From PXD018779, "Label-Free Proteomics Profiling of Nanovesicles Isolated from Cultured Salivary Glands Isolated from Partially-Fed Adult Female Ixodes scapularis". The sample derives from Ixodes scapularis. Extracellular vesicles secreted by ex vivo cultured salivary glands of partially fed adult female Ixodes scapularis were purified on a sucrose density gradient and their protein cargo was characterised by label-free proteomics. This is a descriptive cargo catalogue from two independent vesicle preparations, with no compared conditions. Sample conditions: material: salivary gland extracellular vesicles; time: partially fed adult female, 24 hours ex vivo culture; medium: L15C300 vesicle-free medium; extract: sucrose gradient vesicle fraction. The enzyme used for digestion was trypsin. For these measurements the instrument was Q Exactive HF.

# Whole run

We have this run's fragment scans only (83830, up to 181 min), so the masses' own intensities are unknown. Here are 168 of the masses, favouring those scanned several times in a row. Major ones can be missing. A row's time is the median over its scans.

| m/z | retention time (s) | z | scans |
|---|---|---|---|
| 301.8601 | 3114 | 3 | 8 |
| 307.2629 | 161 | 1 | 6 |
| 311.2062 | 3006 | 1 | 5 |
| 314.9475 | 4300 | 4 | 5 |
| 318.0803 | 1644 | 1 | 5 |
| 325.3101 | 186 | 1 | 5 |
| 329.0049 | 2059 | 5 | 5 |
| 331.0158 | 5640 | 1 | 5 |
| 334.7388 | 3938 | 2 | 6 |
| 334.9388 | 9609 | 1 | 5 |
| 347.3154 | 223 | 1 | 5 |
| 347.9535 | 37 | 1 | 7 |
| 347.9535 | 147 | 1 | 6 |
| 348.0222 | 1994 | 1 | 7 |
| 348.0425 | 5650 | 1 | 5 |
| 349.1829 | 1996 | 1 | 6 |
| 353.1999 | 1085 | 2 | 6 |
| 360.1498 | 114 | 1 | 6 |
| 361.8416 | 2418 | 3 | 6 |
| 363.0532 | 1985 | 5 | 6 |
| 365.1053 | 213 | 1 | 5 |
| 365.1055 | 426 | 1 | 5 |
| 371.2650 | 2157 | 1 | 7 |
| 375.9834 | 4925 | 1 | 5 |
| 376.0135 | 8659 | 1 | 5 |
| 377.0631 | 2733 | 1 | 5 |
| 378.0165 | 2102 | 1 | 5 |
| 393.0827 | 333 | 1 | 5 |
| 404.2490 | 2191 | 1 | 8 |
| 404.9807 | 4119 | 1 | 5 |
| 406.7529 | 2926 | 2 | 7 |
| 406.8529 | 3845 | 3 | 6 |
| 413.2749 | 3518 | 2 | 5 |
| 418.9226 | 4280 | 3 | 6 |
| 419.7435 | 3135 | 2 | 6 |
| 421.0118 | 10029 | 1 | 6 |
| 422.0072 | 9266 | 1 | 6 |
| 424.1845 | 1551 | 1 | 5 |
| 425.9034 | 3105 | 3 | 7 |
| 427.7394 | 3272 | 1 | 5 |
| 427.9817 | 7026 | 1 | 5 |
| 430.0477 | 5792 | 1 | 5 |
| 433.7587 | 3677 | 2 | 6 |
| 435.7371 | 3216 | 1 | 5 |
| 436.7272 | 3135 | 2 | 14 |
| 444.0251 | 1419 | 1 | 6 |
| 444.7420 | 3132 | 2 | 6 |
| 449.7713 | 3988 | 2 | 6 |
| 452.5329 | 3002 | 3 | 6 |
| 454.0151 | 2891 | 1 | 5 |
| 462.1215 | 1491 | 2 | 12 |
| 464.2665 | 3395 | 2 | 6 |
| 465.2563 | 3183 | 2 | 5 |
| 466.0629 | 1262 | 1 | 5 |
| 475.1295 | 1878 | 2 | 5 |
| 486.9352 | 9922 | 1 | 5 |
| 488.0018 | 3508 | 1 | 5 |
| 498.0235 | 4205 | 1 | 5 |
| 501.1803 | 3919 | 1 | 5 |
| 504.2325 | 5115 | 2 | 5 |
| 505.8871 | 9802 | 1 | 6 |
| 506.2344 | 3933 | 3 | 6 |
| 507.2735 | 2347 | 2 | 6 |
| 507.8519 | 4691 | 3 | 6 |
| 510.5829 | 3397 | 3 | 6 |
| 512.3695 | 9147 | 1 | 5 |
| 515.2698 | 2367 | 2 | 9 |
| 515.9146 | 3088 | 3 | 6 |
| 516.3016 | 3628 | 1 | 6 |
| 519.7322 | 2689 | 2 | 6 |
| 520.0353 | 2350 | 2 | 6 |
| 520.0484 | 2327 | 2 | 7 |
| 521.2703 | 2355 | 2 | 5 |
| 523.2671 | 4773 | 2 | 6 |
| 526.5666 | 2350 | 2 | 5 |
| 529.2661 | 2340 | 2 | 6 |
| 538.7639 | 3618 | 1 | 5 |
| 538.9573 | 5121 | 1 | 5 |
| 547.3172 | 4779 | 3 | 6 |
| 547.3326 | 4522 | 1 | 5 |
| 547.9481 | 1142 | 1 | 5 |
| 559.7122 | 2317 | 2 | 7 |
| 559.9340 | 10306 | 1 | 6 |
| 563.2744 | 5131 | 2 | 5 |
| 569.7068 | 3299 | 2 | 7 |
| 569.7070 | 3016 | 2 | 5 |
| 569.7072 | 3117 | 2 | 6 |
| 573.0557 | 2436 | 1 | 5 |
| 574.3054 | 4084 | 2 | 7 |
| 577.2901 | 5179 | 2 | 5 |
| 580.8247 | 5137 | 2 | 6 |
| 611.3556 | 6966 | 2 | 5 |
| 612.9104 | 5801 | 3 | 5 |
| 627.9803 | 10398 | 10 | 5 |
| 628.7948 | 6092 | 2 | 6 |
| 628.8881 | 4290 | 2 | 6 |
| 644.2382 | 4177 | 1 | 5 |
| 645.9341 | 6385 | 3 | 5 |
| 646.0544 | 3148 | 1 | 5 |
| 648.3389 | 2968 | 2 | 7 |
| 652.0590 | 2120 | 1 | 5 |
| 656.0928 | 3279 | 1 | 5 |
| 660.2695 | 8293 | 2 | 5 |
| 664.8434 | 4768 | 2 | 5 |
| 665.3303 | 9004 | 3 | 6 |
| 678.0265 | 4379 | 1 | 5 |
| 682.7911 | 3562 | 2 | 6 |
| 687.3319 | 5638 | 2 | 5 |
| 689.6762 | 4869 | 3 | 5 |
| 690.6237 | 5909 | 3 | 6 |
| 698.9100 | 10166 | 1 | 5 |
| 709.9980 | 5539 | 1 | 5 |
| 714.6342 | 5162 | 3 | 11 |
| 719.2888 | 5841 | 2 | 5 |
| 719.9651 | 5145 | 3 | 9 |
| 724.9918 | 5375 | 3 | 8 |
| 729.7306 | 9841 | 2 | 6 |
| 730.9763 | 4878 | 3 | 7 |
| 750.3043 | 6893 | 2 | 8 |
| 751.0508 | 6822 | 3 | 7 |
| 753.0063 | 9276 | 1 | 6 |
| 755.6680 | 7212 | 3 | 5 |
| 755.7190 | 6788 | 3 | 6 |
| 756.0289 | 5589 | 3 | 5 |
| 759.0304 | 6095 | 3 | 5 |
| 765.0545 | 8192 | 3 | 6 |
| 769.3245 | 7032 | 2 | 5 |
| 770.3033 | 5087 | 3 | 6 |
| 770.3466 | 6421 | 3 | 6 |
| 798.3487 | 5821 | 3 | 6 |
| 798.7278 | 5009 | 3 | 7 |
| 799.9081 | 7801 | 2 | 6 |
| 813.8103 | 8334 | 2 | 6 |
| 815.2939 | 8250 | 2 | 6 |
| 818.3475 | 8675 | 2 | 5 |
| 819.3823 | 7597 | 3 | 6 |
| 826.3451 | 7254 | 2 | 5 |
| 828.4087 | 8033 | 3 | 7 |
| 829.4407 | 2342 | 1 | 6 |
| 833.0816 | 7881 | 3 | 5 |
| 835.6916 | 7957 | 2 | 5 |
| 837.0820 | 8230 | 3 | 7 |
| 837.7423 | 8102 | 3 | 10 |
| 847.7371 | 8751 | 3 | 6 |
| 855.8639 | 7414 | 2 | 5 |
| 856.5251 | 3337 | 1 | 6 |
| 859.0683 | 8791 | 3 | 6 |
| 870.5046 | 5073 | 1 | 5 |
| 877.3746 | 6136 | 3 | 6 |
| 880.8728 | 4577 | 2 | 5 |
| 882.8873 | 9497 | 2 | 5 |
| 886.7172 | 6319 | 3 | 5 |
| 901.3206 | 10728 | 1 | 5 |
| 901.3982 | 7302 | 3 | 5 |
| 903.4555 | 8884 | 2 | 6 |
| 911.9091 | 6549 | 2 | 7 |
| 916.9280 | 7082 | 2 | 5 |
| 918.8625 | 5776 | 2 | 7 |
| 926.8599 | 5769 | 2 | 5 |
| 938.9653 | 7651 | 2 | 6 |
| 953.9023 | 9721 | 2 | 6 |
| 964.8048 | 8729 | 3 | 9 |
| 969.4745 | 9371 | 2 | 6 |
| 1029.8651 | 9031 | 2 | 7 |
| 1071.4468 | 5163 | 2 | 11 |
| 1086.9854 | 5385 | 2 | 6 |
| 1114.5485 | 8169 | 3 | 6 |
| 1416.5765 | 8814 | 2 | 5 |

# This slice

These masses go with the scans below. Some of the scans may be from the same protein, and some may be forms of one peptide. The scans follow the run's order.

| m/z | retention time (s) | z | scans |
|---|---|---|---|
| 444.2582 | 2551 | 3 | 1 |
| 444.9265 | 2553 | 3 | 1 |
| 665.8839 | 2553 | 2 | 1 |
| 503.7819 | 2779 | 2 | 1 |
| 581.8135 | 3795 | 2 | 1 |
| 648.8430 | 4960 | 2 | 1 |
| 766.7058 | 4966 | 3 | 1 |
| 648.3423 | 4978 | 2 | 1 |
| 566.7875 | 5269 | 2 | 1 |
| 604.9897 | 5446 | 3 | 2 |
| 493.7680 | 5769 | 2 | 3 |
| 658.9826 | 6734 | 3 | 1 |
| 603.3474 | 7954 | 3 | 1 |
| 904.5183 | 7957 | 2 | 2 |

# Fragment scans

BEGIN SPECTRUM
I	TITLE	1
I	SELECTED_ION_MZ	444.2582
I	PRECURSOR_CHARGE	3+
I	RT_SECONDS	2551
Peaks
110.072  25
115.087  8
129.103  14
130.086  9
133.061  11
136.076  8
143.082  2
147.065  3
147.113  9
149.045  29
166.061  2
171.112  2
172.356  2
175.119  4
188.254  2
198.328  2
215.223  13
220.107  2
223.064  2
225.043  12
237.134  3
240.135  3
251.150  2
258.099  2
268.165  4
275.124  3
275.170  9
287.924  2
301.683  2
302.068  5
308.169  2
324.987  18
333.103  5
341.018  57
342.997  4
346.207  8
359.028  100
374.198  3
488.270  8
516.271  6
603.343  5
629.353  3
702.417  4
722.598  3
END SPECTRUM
Marked peaks: y1 +K at 147.113, y3 +GA at 275.170, y4 +A at 346.207, y7 +GSL at 603.343, y8 +V at 702.417, b2 +AA at 143.082, b5 +VHH at 516.271, b6 +L at 629.353, y1-H2O at 129.103, y1-NH3 at 130.086, a2 at 115.087, a5 at 488.270, int(AVH) at 308.169, immonium H at 110.072
Match: AAVHHLVGSLAGAK
Confidence in the match: 99%
From: Dihydropteridine reductase (A0A4D5S0L5)

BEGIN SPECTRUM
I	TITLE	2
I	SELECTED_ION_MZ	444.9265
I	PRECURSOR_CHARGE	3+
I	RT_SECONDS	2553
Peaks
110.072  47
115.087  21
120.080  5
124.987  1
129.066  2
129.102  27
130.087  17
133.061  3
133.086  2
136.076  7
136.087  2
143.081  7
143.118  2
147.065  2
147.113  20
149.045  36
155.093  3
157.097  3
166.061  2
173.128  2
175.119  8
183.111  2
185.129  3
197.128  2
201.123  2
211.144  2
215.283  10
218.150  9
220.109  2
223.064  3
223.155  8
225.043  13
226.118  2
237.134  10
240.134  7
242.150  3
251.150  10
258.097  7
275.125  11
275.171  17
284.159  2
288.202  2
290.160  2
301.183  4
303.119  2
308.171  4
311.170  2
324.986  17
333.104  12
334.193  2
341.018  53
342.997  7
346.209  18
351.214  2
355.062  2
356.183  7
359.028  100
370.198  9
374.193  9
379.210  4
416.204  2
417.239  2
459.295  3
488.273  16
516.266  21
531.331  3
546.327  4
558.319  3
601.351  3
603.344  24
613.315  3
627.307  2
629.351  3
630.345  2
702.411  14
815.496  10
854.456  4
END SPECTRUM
Marked peaks: y1 +K at 147.113, y2 +A at 218.150, y3 +G at 275.171, y4 +A at 346.209, y5 +L at 459.295, y6 +S at 546.327, y7 +G at 603.344, y8 +V at 702.411, y9 +L at 815.496, b2 +AA at 143.081, b3 +V at 242.150, b4 +H at 379.210, b5 +H at 516.266, b6 +L at 629.351, y1-H2O at 129.102, y1-NH3 at 130.087, y2-NH3 at 201.123, b9-H2O at 854.456, a2 at 115.087, a4 at 351.214, a5 at 488.273, int(AVH) at 308.171, int(VHH) at 374.193, immonium H at 110.072
Match: AAVHHLVGSLAGAK at M+2
Confidence in the match: 99%
From: Dihydropteridine reductase (A0A4D5S0L5)

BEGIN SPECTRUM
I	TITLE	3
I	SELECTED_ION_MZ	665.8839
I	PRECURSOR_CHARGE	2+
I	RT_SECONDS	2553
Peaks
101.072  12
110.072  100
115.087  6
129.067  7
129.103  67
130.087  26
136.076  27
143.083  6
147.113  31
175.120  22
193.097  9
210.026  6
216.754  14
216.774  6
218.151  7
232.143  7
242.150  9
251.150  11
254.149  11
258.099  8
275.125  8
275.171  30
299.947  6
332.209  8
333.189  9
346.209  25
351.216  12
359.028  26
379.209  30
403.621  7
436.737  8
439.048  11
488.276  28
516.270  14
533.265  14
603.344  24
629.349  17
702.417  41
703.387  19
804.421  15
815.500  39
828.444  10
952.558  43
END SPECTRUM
Same neutral mass as scan 1, at another charge and at about the same time. Recurring here: that scan's b2, b5, b6, y1, y3, y4, y7 and y8.
Marked peaks: y1 +K at 147.113, y2 +A at 218.151, y3 +G at 275.171, y4 +A at 346.209, y7 +GSL at 603.344, y8 +V at 702.417, y9 +L at 815.500, y10 +H at 952.558, b2 +AA at 143.083, b3 +V at 242.150, b4 +H at 379.209, b5 +H at 516.270, b6 +L at 629.349, b9 2+ +VGS at 436.737, y1-H2O at 129.103, y1-NH3 at 130.087, a2 at 115.087, a4 at 351.216, a5 at 488.276, int(AG-CO) at 101.072, int(AG) at 129.067, int(HL) at 251.150, int(HH) at 275.125, immonium H at 110.072
Match: AAVHHLVGSLAGAK
Confidence in the match: 99%
From: Dihydropteridine reductase (A0A4D5S0L5)

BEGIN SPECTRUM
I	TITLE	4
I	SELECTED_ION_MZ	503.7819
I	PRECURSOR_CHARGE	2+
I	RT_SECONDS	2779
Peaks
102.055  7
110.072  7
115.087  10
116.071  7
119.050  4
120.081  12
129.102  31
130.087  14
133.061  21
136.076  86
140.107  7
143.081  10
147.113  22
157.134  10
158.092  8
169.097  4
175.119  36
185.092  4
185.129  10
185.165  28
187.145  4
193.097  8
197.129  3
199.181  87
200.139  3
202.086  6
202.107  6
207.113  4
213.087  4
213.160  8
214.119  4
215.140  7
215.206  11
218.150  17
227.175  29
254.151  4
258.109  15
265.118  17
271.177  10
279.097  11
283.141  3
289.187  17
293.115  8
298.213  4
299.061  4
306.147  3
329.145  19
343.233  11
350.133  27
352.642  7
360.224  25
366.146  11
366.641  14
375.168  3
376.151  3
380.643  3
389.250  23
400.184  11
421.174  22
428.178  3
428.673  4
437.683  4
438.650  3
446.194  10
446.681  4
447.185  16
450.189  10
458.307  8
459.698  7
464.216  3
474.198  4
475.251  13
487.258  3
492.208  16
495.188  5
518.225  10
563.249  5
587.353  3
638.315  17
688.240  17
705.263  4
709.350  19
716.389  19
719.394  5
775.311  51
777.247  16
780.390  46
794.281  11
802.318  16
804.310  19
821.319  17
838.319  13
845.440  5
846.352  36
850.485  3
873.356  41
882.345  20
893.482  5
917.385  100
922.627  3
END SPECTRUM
Marked peaks: y1 +K at 147.113, y2 +A at 218.150, y3 +A at 289.187, y4 +A at 360.224, y5 +D at 475.251, y6 +Y at 638.315, y7 +A at 709.350, y8 +A at 780.390, b2 +IL at 227.175, b3 +A at 298.213, y1-H2O at 129.102, y1-NH3 at 130.087, y2-H2O at 200.139, y3-H2O at 271.177, a2 at 199.181, int(AAA) at 214.119, int(DAA) at 258.109, int(AAY) at 306.147, int(DAAA) at 329.145, int(AYD) at 350.133, int(AAYD) at 421.174, immonium Y at 136.076
Match: ILAAYDAAAK
Confidence in the match: 99%
From: Putative calponin similarity domain protein (A0A4D5RUZ7)
Looks chimeric with: YEEEVALR/2 at m/z 504.75, with y1 at 175.119, b2 at 293.115, y4 at 458.307, y5 at 587.353, y6 at 716.389, y7 at 845.440

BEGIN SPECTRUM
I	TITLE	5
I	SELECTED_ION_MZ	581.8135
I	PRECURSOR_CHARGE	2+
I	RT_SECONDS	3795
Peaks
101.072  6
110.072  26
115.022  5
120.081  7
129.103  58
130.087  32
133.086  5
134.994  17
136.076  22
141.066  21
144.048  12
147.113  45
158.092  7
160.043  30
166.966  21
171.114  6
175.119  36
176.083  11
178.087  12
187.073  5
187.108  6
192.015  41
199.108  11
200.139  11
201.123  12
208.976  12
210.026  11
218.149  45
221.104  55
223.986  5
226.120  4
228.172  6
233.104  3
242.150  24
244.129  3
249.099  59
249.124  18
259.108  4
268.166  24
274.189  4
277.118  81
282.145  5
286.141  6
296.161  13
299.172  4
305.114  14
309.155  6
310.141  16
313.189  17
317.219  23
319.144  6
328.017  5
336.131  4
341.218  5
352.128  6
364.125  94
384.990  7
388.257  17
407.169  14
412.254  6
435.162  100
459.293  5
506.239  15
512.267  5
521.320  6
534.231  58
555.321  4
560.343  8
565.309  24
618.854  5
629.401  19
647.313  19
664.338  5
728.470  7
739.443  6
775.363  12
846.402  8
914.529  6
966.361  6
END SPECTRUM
Marked peaks: y1 +K at 147.113, y2 +A at 218.149, y3 +V at 317.219, y4 +A at 388.257, y6 +LQ at 629.401, y7 +V at 728.470, y9 +DA at 914.529, b2 +(-17.03)-QH at 249.099, b3 +D at 364.125, b4 +A at 435.162, b5 +V at 534.231, b6 +L at 647.313, b8 +QA at 846.402, y1-H2O at 129.103, y1-NH3 at 130.087, y2-H2O at 200.139, y2-NH3 at 201.123, b5-NH3 2+ at 259.108, a2 at 221.104, a3 at 336.131, a4 at 407.169, a5 at 506.239, int(AV) at 171.114, int(DA) at 187.073, int(LQ) at 242.150, int(DAV) at 286.141, int(QAV) at 299.172, int(LQA) at 313.189, int(VLQ) at 341.218, int(AVLQ) at 412.254, immonium Q at 101.072, immonium H at 110.072
Match: (-17.03)-QHDAVLQAVAK
Confidence in the match: 99%
From: Dihydropteridine reductase (A0A4D5S0L5)

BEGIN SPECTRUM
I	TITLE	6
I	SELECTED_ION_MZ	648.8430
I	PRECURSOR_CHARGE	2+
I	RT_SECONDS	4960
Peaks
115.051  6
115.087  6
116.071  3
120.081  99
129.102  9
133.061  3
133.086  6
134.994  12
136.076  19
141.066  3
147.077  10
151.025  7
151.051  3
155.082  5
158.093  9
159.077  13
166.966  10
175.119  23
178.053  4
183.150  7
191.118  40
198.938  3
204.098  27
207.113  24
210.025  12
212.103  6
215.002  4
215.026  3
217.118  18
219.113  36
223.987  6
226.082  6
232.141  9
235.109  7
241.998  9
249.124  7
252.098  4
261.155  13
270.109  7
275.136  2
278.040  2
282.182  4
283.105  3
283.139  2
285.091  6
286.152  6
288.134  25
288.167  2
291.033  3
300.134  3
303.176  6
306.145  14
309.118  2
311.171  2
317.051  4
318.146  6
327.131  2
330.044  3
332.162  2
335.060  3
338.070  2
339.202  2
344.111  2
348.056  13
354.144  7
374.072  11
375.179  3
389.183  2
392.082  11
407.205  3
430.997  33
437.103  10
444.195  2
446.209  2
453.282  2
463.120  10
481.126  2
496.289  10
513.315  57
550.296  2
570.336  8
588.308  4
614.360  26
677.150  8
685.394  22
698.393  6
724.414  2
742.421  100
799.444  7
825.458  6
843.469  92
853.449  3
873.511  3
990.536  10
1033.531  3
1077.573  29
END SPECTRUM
Marked peaks: y1 +R at 175.119, y2 +G at 232.141, y3 +A at 303.176, y5 +PI at 513.315, y6 +T at 614.360, y7 +A at 685.394, y8 +G at 742.421, y9 +T at 843.469, y10 +F at 990.536, y11 +S at 1077.573, b2 +FA at 219.113, b3 +S at 306.145, y1-NH3 at 158.093, y3-NH3 at 286.152, y5-NH3 at 496.289, y8-H2O at 724.414, y9-H2O at 825.458, b3-H2O at 288.134, a2 at 191.118, int(AS-H2O) at 141.066, int(AS) at 159.077, int(SF-CO) at 207.113, int(SF) at 235.109, int(FT) at 249.124, int(PIA) at 282.182, int(PIAG) at 339.202, immonium F at 120.081
Match: FASFTGATPIAGR at M+1
Confidence in the match: 99%
From: 40S ribosomal protein SA (A0A4D5RAG7)

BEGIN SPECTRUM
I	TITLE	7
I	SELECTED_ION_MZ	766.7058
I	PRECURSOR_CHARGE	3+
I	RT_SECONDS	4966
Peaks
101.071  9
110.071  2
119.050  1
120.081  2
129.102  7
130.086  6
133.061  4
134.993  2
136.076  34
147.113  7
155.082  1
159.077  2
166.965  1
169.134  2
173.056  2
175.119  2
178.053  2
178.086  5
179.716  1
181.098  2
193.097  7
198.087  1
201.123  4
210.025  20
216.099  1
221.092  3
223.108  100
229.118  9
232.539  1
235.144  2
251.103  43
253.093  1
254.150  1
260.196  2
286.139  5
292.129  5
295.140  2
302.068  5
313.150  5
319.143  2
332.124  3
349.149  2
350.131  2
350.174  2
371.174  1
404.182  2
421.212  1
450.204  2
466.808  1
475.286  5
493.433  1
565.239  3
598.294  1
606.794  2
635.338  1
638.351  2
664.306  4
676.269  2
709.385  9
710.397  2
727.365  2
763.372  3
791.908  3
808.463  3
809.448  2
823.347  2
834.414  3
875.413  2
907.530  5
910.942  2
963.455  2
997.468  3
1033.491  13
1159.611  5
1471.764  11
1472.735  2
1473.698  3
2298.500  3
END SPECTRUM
Marked peaks: y1 +K at 147.113, y2 +L at 260.196, y4 +NT at 475.286, y5 +Y at 638.351, y6 +A at 709.385, y7 +V at 808.463, y8 +V at 907.530, y10 +HD at 1159.611, y13 +PSQ at 1471.764, b2 +SY at 251.103, b3 +V at 350.174, y1-H2O at 129.102, y1-NH3 at 130.086, y11-H2O 2+ at 635.338, y13-H2O 2+ at 727.365, y14-NH3 2+ at 791.908, a2 at 223.108, int(GY-CO) at 193.097, int(SQ-H2O) at 198.087, int(VE-CO) at 201.123, int(SQ) at 216.099, int(GY) at 221.092, int(VE) at 229.118, int(HD) at 253.093, int(VEG) at 286.139, int(YQ) at 292.129, int(QPS-H2O) at 295.140, int(QPS) at 313.150, int(GYQ) at 349.149, int(PSQHD) at 565.239, int(PSQHDV) at 664.306, immonium Q at 101.071, immonium H at 110.071, immonium Y at 136.076
Match: SYVEGYQPSQHDVVAYNTLK
Confidence in the match: 99%
From: Putative elongation factor 1-beta (A0A4D5RLE4)

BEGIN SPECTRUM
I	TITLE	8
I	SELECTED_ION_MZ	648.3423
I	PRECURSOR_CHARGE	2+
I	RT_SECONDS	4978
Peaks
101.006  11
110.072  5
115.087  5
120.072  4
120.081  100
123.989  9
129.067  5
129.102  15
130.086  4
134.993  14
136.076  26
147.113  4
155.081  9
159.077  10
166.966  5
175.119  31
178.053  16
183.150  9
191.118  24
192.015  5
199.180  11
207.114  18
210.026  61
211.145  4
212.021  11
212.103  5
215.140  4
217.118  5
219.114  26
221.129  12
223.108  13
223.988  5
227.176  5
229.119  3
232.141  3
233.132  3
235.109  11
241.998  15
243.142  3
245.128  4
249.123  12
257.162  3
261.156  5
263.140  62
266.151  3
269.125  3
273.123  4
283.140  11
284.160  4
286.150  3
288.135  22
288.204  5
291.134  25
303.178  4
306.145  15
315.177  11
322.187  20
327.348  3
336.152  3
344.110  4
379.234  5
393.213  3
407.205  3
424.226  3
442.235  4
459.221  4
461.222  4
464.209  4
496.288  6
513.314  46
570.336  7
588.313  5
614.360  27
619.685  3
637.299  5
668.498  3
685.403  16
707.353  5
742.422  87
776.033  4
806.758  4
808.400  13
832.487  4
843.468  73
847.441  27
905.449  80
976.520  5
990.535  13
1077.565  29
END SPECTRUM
Marked peaks: y1 +R at 175.119, y2 +G at 232.141, y3 +A at 303.178, y5 +PI at 513.314, y6 +T at 614.360, y7 +A at 685.403, y8 +G at 742.422, y9 +T at 843.468, y10 +F at 990.535, y11 +S at 1077.565, b2 +FA at 219.114, b3 +S at 306.145, y3-NH3 at 286.150, y5-NH3 at 496.288, b3-H2O at 288.135, a2 at 191.118, int(GA) at 129.067, int(AS) at 159.077, int(PI-CO) at 183.150, int(SF-CO) at 207.114, int(PI) at 211.145, int(FT-CO) at 221.129, int(SF) at 235.109, int(FT) at 249.123, immonium F at 120.081
Match: FASFTGATPIAGR
Confidence in the match: 99%
From: 40S ribosomal protein SA (A0A4D5RAG7)

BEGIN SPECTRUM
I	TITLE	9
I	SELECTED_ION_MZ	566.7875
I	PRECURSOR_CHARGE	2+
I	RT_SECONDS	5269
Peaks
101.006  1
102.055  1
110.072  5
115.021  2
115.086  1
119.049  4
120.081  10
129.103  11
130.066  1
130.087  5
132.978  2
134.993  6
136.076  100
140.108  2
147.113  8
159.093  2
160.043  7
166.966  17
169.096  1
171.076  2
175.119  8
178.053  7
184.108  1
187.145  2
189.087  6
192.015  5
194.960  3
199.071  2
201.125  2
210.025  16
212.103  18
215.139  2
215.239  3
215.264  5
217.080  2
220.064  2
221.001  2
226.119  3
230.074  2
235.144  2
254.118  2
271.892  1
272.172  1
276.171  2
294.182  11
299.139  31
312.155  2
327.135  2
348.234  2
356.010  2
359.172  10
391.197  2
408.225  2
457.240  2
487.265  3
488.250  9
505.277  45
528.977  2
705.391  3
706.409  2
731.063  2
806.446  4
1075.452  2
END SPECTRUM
Marked peaks: y1 +K at 147.113, y2 +F at 294.182, y3 +N at 408.225, y4 +P at 505.277, y6 +SL at 705.391, y7 +T at 806.446, b2 +YY at 327.135, y1-H2O at 129.103, y1-NH3 at 130.087, y2-H2O at 276.171, y3-NH3 at 391.197, y4-H2O at 487.265, y4-NH3 at 488.250, a2 at 299.139, int(TS-H2O) at 171.076, int(PN-CO) at 184.108, int(TS) at 189.087, int(SL) at 201.125, int(PN) at 212.103, int(PNF) at 359.172, immonium F at 120.081, immonium Y at 136.076
Match: YYTSLPNFK
Confidence in the match: 99%
From: Putative synaptophysin (A0A4D5S1B4)

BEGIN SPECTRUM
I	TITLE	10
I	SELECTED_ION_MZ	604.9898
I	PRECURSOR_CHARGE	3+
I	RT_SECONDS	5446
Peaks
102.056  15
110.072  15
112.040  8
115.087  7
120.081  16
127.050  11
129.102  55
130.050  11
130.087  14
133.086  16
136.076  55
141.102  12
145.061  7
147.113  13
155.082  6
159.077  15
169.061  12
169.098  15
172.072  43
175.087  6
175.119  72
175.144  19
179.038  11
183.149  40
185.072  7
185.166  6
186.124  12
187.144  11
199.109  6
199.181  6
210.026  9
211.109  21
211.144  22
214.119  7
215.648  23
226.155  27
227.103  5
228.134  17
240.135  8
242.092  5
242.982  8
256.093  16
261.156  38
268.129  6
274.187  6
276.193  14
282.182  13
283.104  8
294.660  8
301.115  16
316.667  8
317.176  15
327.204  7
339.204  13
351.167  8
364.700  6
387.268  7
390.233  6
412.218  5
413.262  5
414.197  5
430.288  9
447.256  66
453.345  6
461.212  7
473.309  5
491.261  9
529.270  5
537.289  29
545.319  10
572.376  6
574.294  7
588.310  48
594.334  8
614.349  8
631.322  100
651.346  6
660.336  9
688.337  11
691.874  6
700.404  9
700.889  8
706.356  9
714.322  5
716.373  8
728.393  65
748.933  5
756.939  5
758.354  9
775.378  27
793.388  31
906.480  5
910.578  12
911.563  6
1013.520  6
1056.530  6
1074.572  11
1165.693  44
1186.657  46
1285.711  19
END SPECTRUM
Marked peaks: y1 +R at 175.119, y3 +VR at 430.288, y3 2+ at 215.648, y4 +D at 545.319, y5 +D at 660.336, y6 +D at 775.378, y9 2+ +GLK at 537.289, y10 +L at 1186.657, y11 +V at 1285.711, y13 2+ +LN at 756.939, b1 +(+42.01)-S at 130.050, b3 +GN at 301.115, b4 +L at 414.197, y3-NH3 at 413.262, y6-NH3 at 758.354, y9-NH3 at 1056.530, y12-NH3 2+ at 691.874, b2-H2O at 169.061, b3-H2O at 283.104, a1 at 102.056, a2 at 159.077, int(LNV) at 327.204
Match: (+42.01)-SGNLNVLGLKDDDVRR
Confidence in the match: 99%
From: 40S ribosomal protein SA (A0A4D5RAG7)
Looks chimeric with: AAPLAPKPGTPLQVGVGLK/3 at m/z 605.37, with y1 at 147.113, b3 at 240.135, y5 at 473.309, y6 at 572.376, y9 at 910.578, y12 at 1165.693

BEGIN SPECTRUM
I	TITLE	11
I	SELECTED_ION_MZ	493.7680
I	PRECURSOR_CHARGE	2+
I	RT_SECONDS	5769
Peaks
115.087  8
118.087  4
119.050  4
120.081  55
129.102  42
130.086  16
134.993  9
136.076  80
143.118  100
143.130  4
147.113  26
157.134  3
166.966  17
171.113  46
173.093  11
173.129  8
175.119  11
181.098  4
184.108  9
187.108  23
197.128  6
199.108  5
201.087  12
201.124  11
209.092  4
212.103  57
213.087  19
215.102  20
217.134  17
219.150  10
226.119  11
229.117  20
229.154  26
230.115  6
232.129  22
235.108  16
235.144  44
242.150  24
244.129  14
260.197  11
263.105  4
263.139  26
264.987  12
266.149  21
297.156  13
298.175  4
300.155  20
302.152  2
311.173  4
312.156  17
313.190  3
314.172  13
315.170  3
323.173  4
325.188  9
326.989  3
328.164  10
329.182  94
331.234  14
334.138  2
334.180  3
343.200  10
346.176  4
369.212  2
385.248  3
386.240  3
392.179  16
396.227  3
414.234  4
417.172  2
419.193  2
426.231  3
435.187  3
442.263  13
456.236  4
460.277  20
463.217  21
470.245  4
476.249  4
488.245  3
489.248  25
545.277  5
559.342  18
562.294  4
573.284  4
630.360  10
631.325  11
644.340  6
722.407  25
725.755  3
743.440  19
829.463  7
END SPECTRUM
Marked peaks: y1 +V at 118.087, y2 +N at 232.129, y3 +P at 329.182, y4 +F at 476.249, b2 +AV at 171.113, b3 +A at 242.150, b4 +A at 313.190, b5 +T at 414.234, y2-NH3 at 215.102, y3-H2O at 311.173, y3-NH3 at 312.156, b5-H2O at 396.227, a2 at 143.118, a5 at 386.240, int(AAT-H2O) at 226.119, int(AAT) at 244.129, int(TPF-H2O) at 328.164, int(VAAT) at 343.200, int(TPF) at 346.176, immonium F at 120.081
Match: AVAATPFPNV
Confidence in the match: 99%
From: Putative cytotoxin-like protein (A0A4D5RLQ6)

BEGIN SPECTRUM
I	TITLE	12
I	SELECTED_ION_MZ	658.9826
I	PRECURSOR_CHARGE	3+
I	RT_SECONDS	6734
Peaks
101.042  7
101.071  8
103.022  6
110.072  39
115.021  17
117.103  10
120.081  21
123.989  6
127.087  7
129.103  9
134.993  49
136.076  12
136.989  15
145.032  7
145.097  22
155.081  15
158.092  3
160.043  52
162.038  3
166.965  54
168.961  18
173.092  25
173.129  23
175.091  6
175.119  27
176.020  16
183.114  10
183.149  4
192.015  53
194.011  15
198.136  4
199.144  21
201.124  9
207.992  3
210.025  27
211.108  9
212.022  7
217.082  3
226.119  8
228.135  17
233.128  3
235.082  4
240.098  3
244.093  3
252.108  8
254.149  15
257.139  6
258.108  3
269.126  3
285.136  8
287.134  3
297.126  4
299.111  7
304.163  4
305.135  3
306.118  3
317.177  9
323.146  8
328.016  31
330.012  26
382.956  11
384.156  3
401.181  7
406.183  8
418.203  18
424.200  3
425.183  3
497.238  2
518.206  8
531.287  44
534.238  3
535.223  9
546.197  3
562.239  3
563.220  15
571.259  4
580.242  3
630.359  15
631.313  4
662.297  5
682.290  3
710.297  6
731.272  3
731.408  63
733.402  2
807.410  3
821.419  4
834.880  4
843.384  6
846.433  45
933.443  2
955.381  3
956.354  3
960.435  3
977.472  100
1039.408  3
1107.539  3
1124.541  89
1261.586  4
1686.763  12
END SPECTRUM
Marked peaks: y1 +R at 175.119, y2 +E at 304.163, y3 +N at 418.203, y4 +L at 531.287, y5 +V at 630.359, y6 +T at 731.408, y7 +D at 846.433, y8 +M at 977.472, y9 +F at 1124.541, y10 +H at 1261.586, y10 2+ at 631.313, b2 +AT at 173.092, y1-NH3 at 158.092, y2-NH3 at 287.134, y3-NH3 at 401.181, y4-H2O 2+ at 257.139, y8-NH3 at 960.435, y14-NH3 at 1686.763, y14-H2O 2+ at 843.384, b2-H2O at 155.081, b3-H2O at 254.149, a2 at 145.097, int(TV-CO) at 173.129, int(TV-H2O) at 183.114, int(TV) at 201.124, int(DT) at 217.082, int(VQ) at 228.135, int(QE-H2O) at 240.098, int(NE) at 244.093, int(NH) at 252.108, int(QE) at 258.108, int(HF) at 285.136, int(ANH) at 323.146, immonium Q at 101.071, immonium H at 110.072, immonium F at 120.081
Match: ATVQEANHFMDTVLNER
Confidence in the match: 99%
From: Putative cytotoxin-like protein (A0A4D5RLQ6)

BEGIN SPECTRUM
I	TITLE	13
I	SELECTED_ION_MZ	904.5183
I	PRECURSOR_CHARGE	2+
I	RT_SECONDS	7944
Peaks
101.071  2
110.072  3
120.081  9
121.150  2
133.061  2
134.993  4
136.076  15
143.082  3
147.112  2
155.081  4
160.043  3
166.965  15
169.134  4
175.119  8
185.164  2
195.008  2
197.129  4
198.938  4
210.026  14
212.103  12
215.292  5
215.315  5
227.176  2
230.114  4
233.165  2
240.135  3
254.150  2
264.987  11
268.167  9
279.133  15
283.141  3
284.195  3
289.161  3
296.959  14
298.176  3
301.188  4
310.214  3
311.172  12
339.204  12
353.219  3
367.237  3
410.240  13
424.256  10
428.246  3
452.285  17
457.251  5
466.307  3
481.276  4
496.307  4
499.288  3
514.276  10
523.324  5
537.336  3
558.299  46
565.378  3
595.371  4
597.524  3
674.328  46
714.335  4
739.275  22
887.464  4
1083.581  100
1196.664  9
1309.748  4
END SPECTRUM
Marked peaks: y1 +R at 175.119, y2 +N at 289.161, y4 +PA at 457.251, y5 +T at 558.299, y8 +TLD at 887.464, y10 +PV at 1083.581, y11 +L at 1196.664, y12 +L at 1309.748, b2 +AA at 143.082, b3 +S at 230.114, b5 +VV at 428.246, b6 +A at 499.288, b3-H2O at 212.103, b4-H2O at 311.172, b5-H2O at 410.240, b6-H2O at 481.276, int(PV-CO) at 169.134, int(PV) at 197.129, int(LL) at 227.176, int(PAN) at 283.141, int(VAL) at 284.195, int(PVT) at 298.176, int(LPV) at 310.214
Match: AASVVALLPVTLDTPANR
Confidence in the match: 99%
From: Dihydropteridine reductase (A0A4D5S0L5)

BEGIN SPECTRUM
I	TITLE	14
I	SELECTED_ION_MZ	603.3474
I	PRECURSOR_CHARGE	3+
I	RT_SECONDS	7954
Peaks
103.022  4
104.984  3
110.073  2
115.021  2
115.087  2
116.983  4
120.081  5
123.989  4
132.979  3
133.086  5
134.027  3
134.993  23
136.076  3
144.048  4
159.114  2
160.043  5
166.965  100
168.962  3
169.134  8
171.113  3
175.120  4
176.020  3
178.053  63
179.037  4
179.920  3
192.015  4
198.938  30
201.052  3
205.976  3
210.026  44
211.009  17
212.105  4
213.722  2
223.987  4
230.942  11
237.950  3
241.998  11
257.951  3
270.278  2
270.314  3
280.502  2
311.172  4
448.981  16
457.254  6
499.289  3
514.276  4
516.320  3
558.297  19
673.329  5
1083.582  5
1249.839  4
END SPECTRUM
The same neutral mass as scan 13, at another charge and at about the same time. Shared peaks include scan 13's b6, y1, y4, y5 and y10.
Marked peaks: y1 +R at 175.120, y4 +PAN at 457.254, y5 +T at 558.297, y6 +D at 673.329, y10 at 1083.582, b6 at 499.289, b3-H2O at 212.105, b4-H2O at 311.172, a2 at 115.087
Match: AASVVALLPVTLDTPANR
Confidence in the match: 90%
From: Dihydropteridine reductase (A0A4D5S0L5)

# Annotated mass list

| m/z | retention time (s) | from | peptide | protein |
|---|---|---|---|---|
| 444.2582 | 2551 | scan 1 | AAVHHLVGSLAGAK | Dihydropteridine reductase (A0A4D5S0L5) |
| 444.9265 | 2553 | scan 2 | AAVHHLVGSLAGAK at M+2 | Dihydropteridine reductase (A0A4D5S0L5) |
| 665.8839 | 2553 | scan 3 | AAVHHLVGSLAGAK | Dihydropteridine reductase (A0A4D5S0L5) |
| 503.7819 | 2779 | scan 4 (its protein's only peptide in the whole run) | ILAAYDAAAK | Putative calponin similarity domain protein (A0A4D5RUZ7) (rests on one peptide) |
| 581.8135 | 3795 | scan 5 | (-17.03)-QHDAVLQAVAK | Dihydropteridine reductase (A0A4D5S0L5) |
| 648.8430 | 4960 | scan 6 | FASFTGATPIAGR at M+1 | 40S ribosomal protein SA (A0A4D5RAG7) |
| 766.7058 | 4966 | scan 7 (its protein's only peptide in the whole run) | SYVEGYQPSQHDVVAYNTLK | Putative elongation factor 1-beta (A0A4D5RLE4) (rests on one peptide) |
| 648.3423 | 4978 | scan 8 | FASFTGATPIAGR | 40S ribosomal protein SA (A0A4D5RAG7) |
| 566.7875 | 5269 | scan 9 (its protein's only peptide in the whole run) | YYTSLPNFK | Putative synaptophysin (A0A4D5S1B4) (rests on one peptide) |
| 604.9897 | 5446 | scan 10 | (+42.01)-SGNLNVLGLKDDDVRR | 40S ribosomal protein SA (A0A4D5RAG7) |
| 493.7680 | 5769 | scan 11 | AVAATPFPNV | Putative cytotoxin-like protein (A0A4D5RLQ6) |
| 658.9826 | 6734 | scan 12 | ATVQEANHFMDTVLNER | Putative cytotoxin-like protein (A0A4D5RLQ6) |
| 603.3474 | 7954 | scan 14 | AASVVALLPVTLDTPANR | Dihydropteridine reductase (A0A4D5S0L5) |
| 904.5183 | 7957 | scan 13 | AASVVALLPVTLDTPANR | Dihydropteridine reductase (A0A4D5S0L5) |

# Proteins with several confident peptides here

- Scans 1, 2, 3, 5, 13 and 14: 3 peptides of Dihydropteridine reductase (A0A4D5S0L5). These scans cover residues 58-68, 150-163 and 169-186 of its 240 residues.
- Scans 6, 8 and 10: 2 peptides of 40S ribosomal protein SA (A0A4D5RAG7). These scans cover residues 2-17 and 90-102 of its 195 residues.
- Scans 11 and 12: 2 peptides of Putative cytotoxin-like protein (A0A4D5RLQ6). These scans cover residues 18-34 and 211-220 of its 220 residues.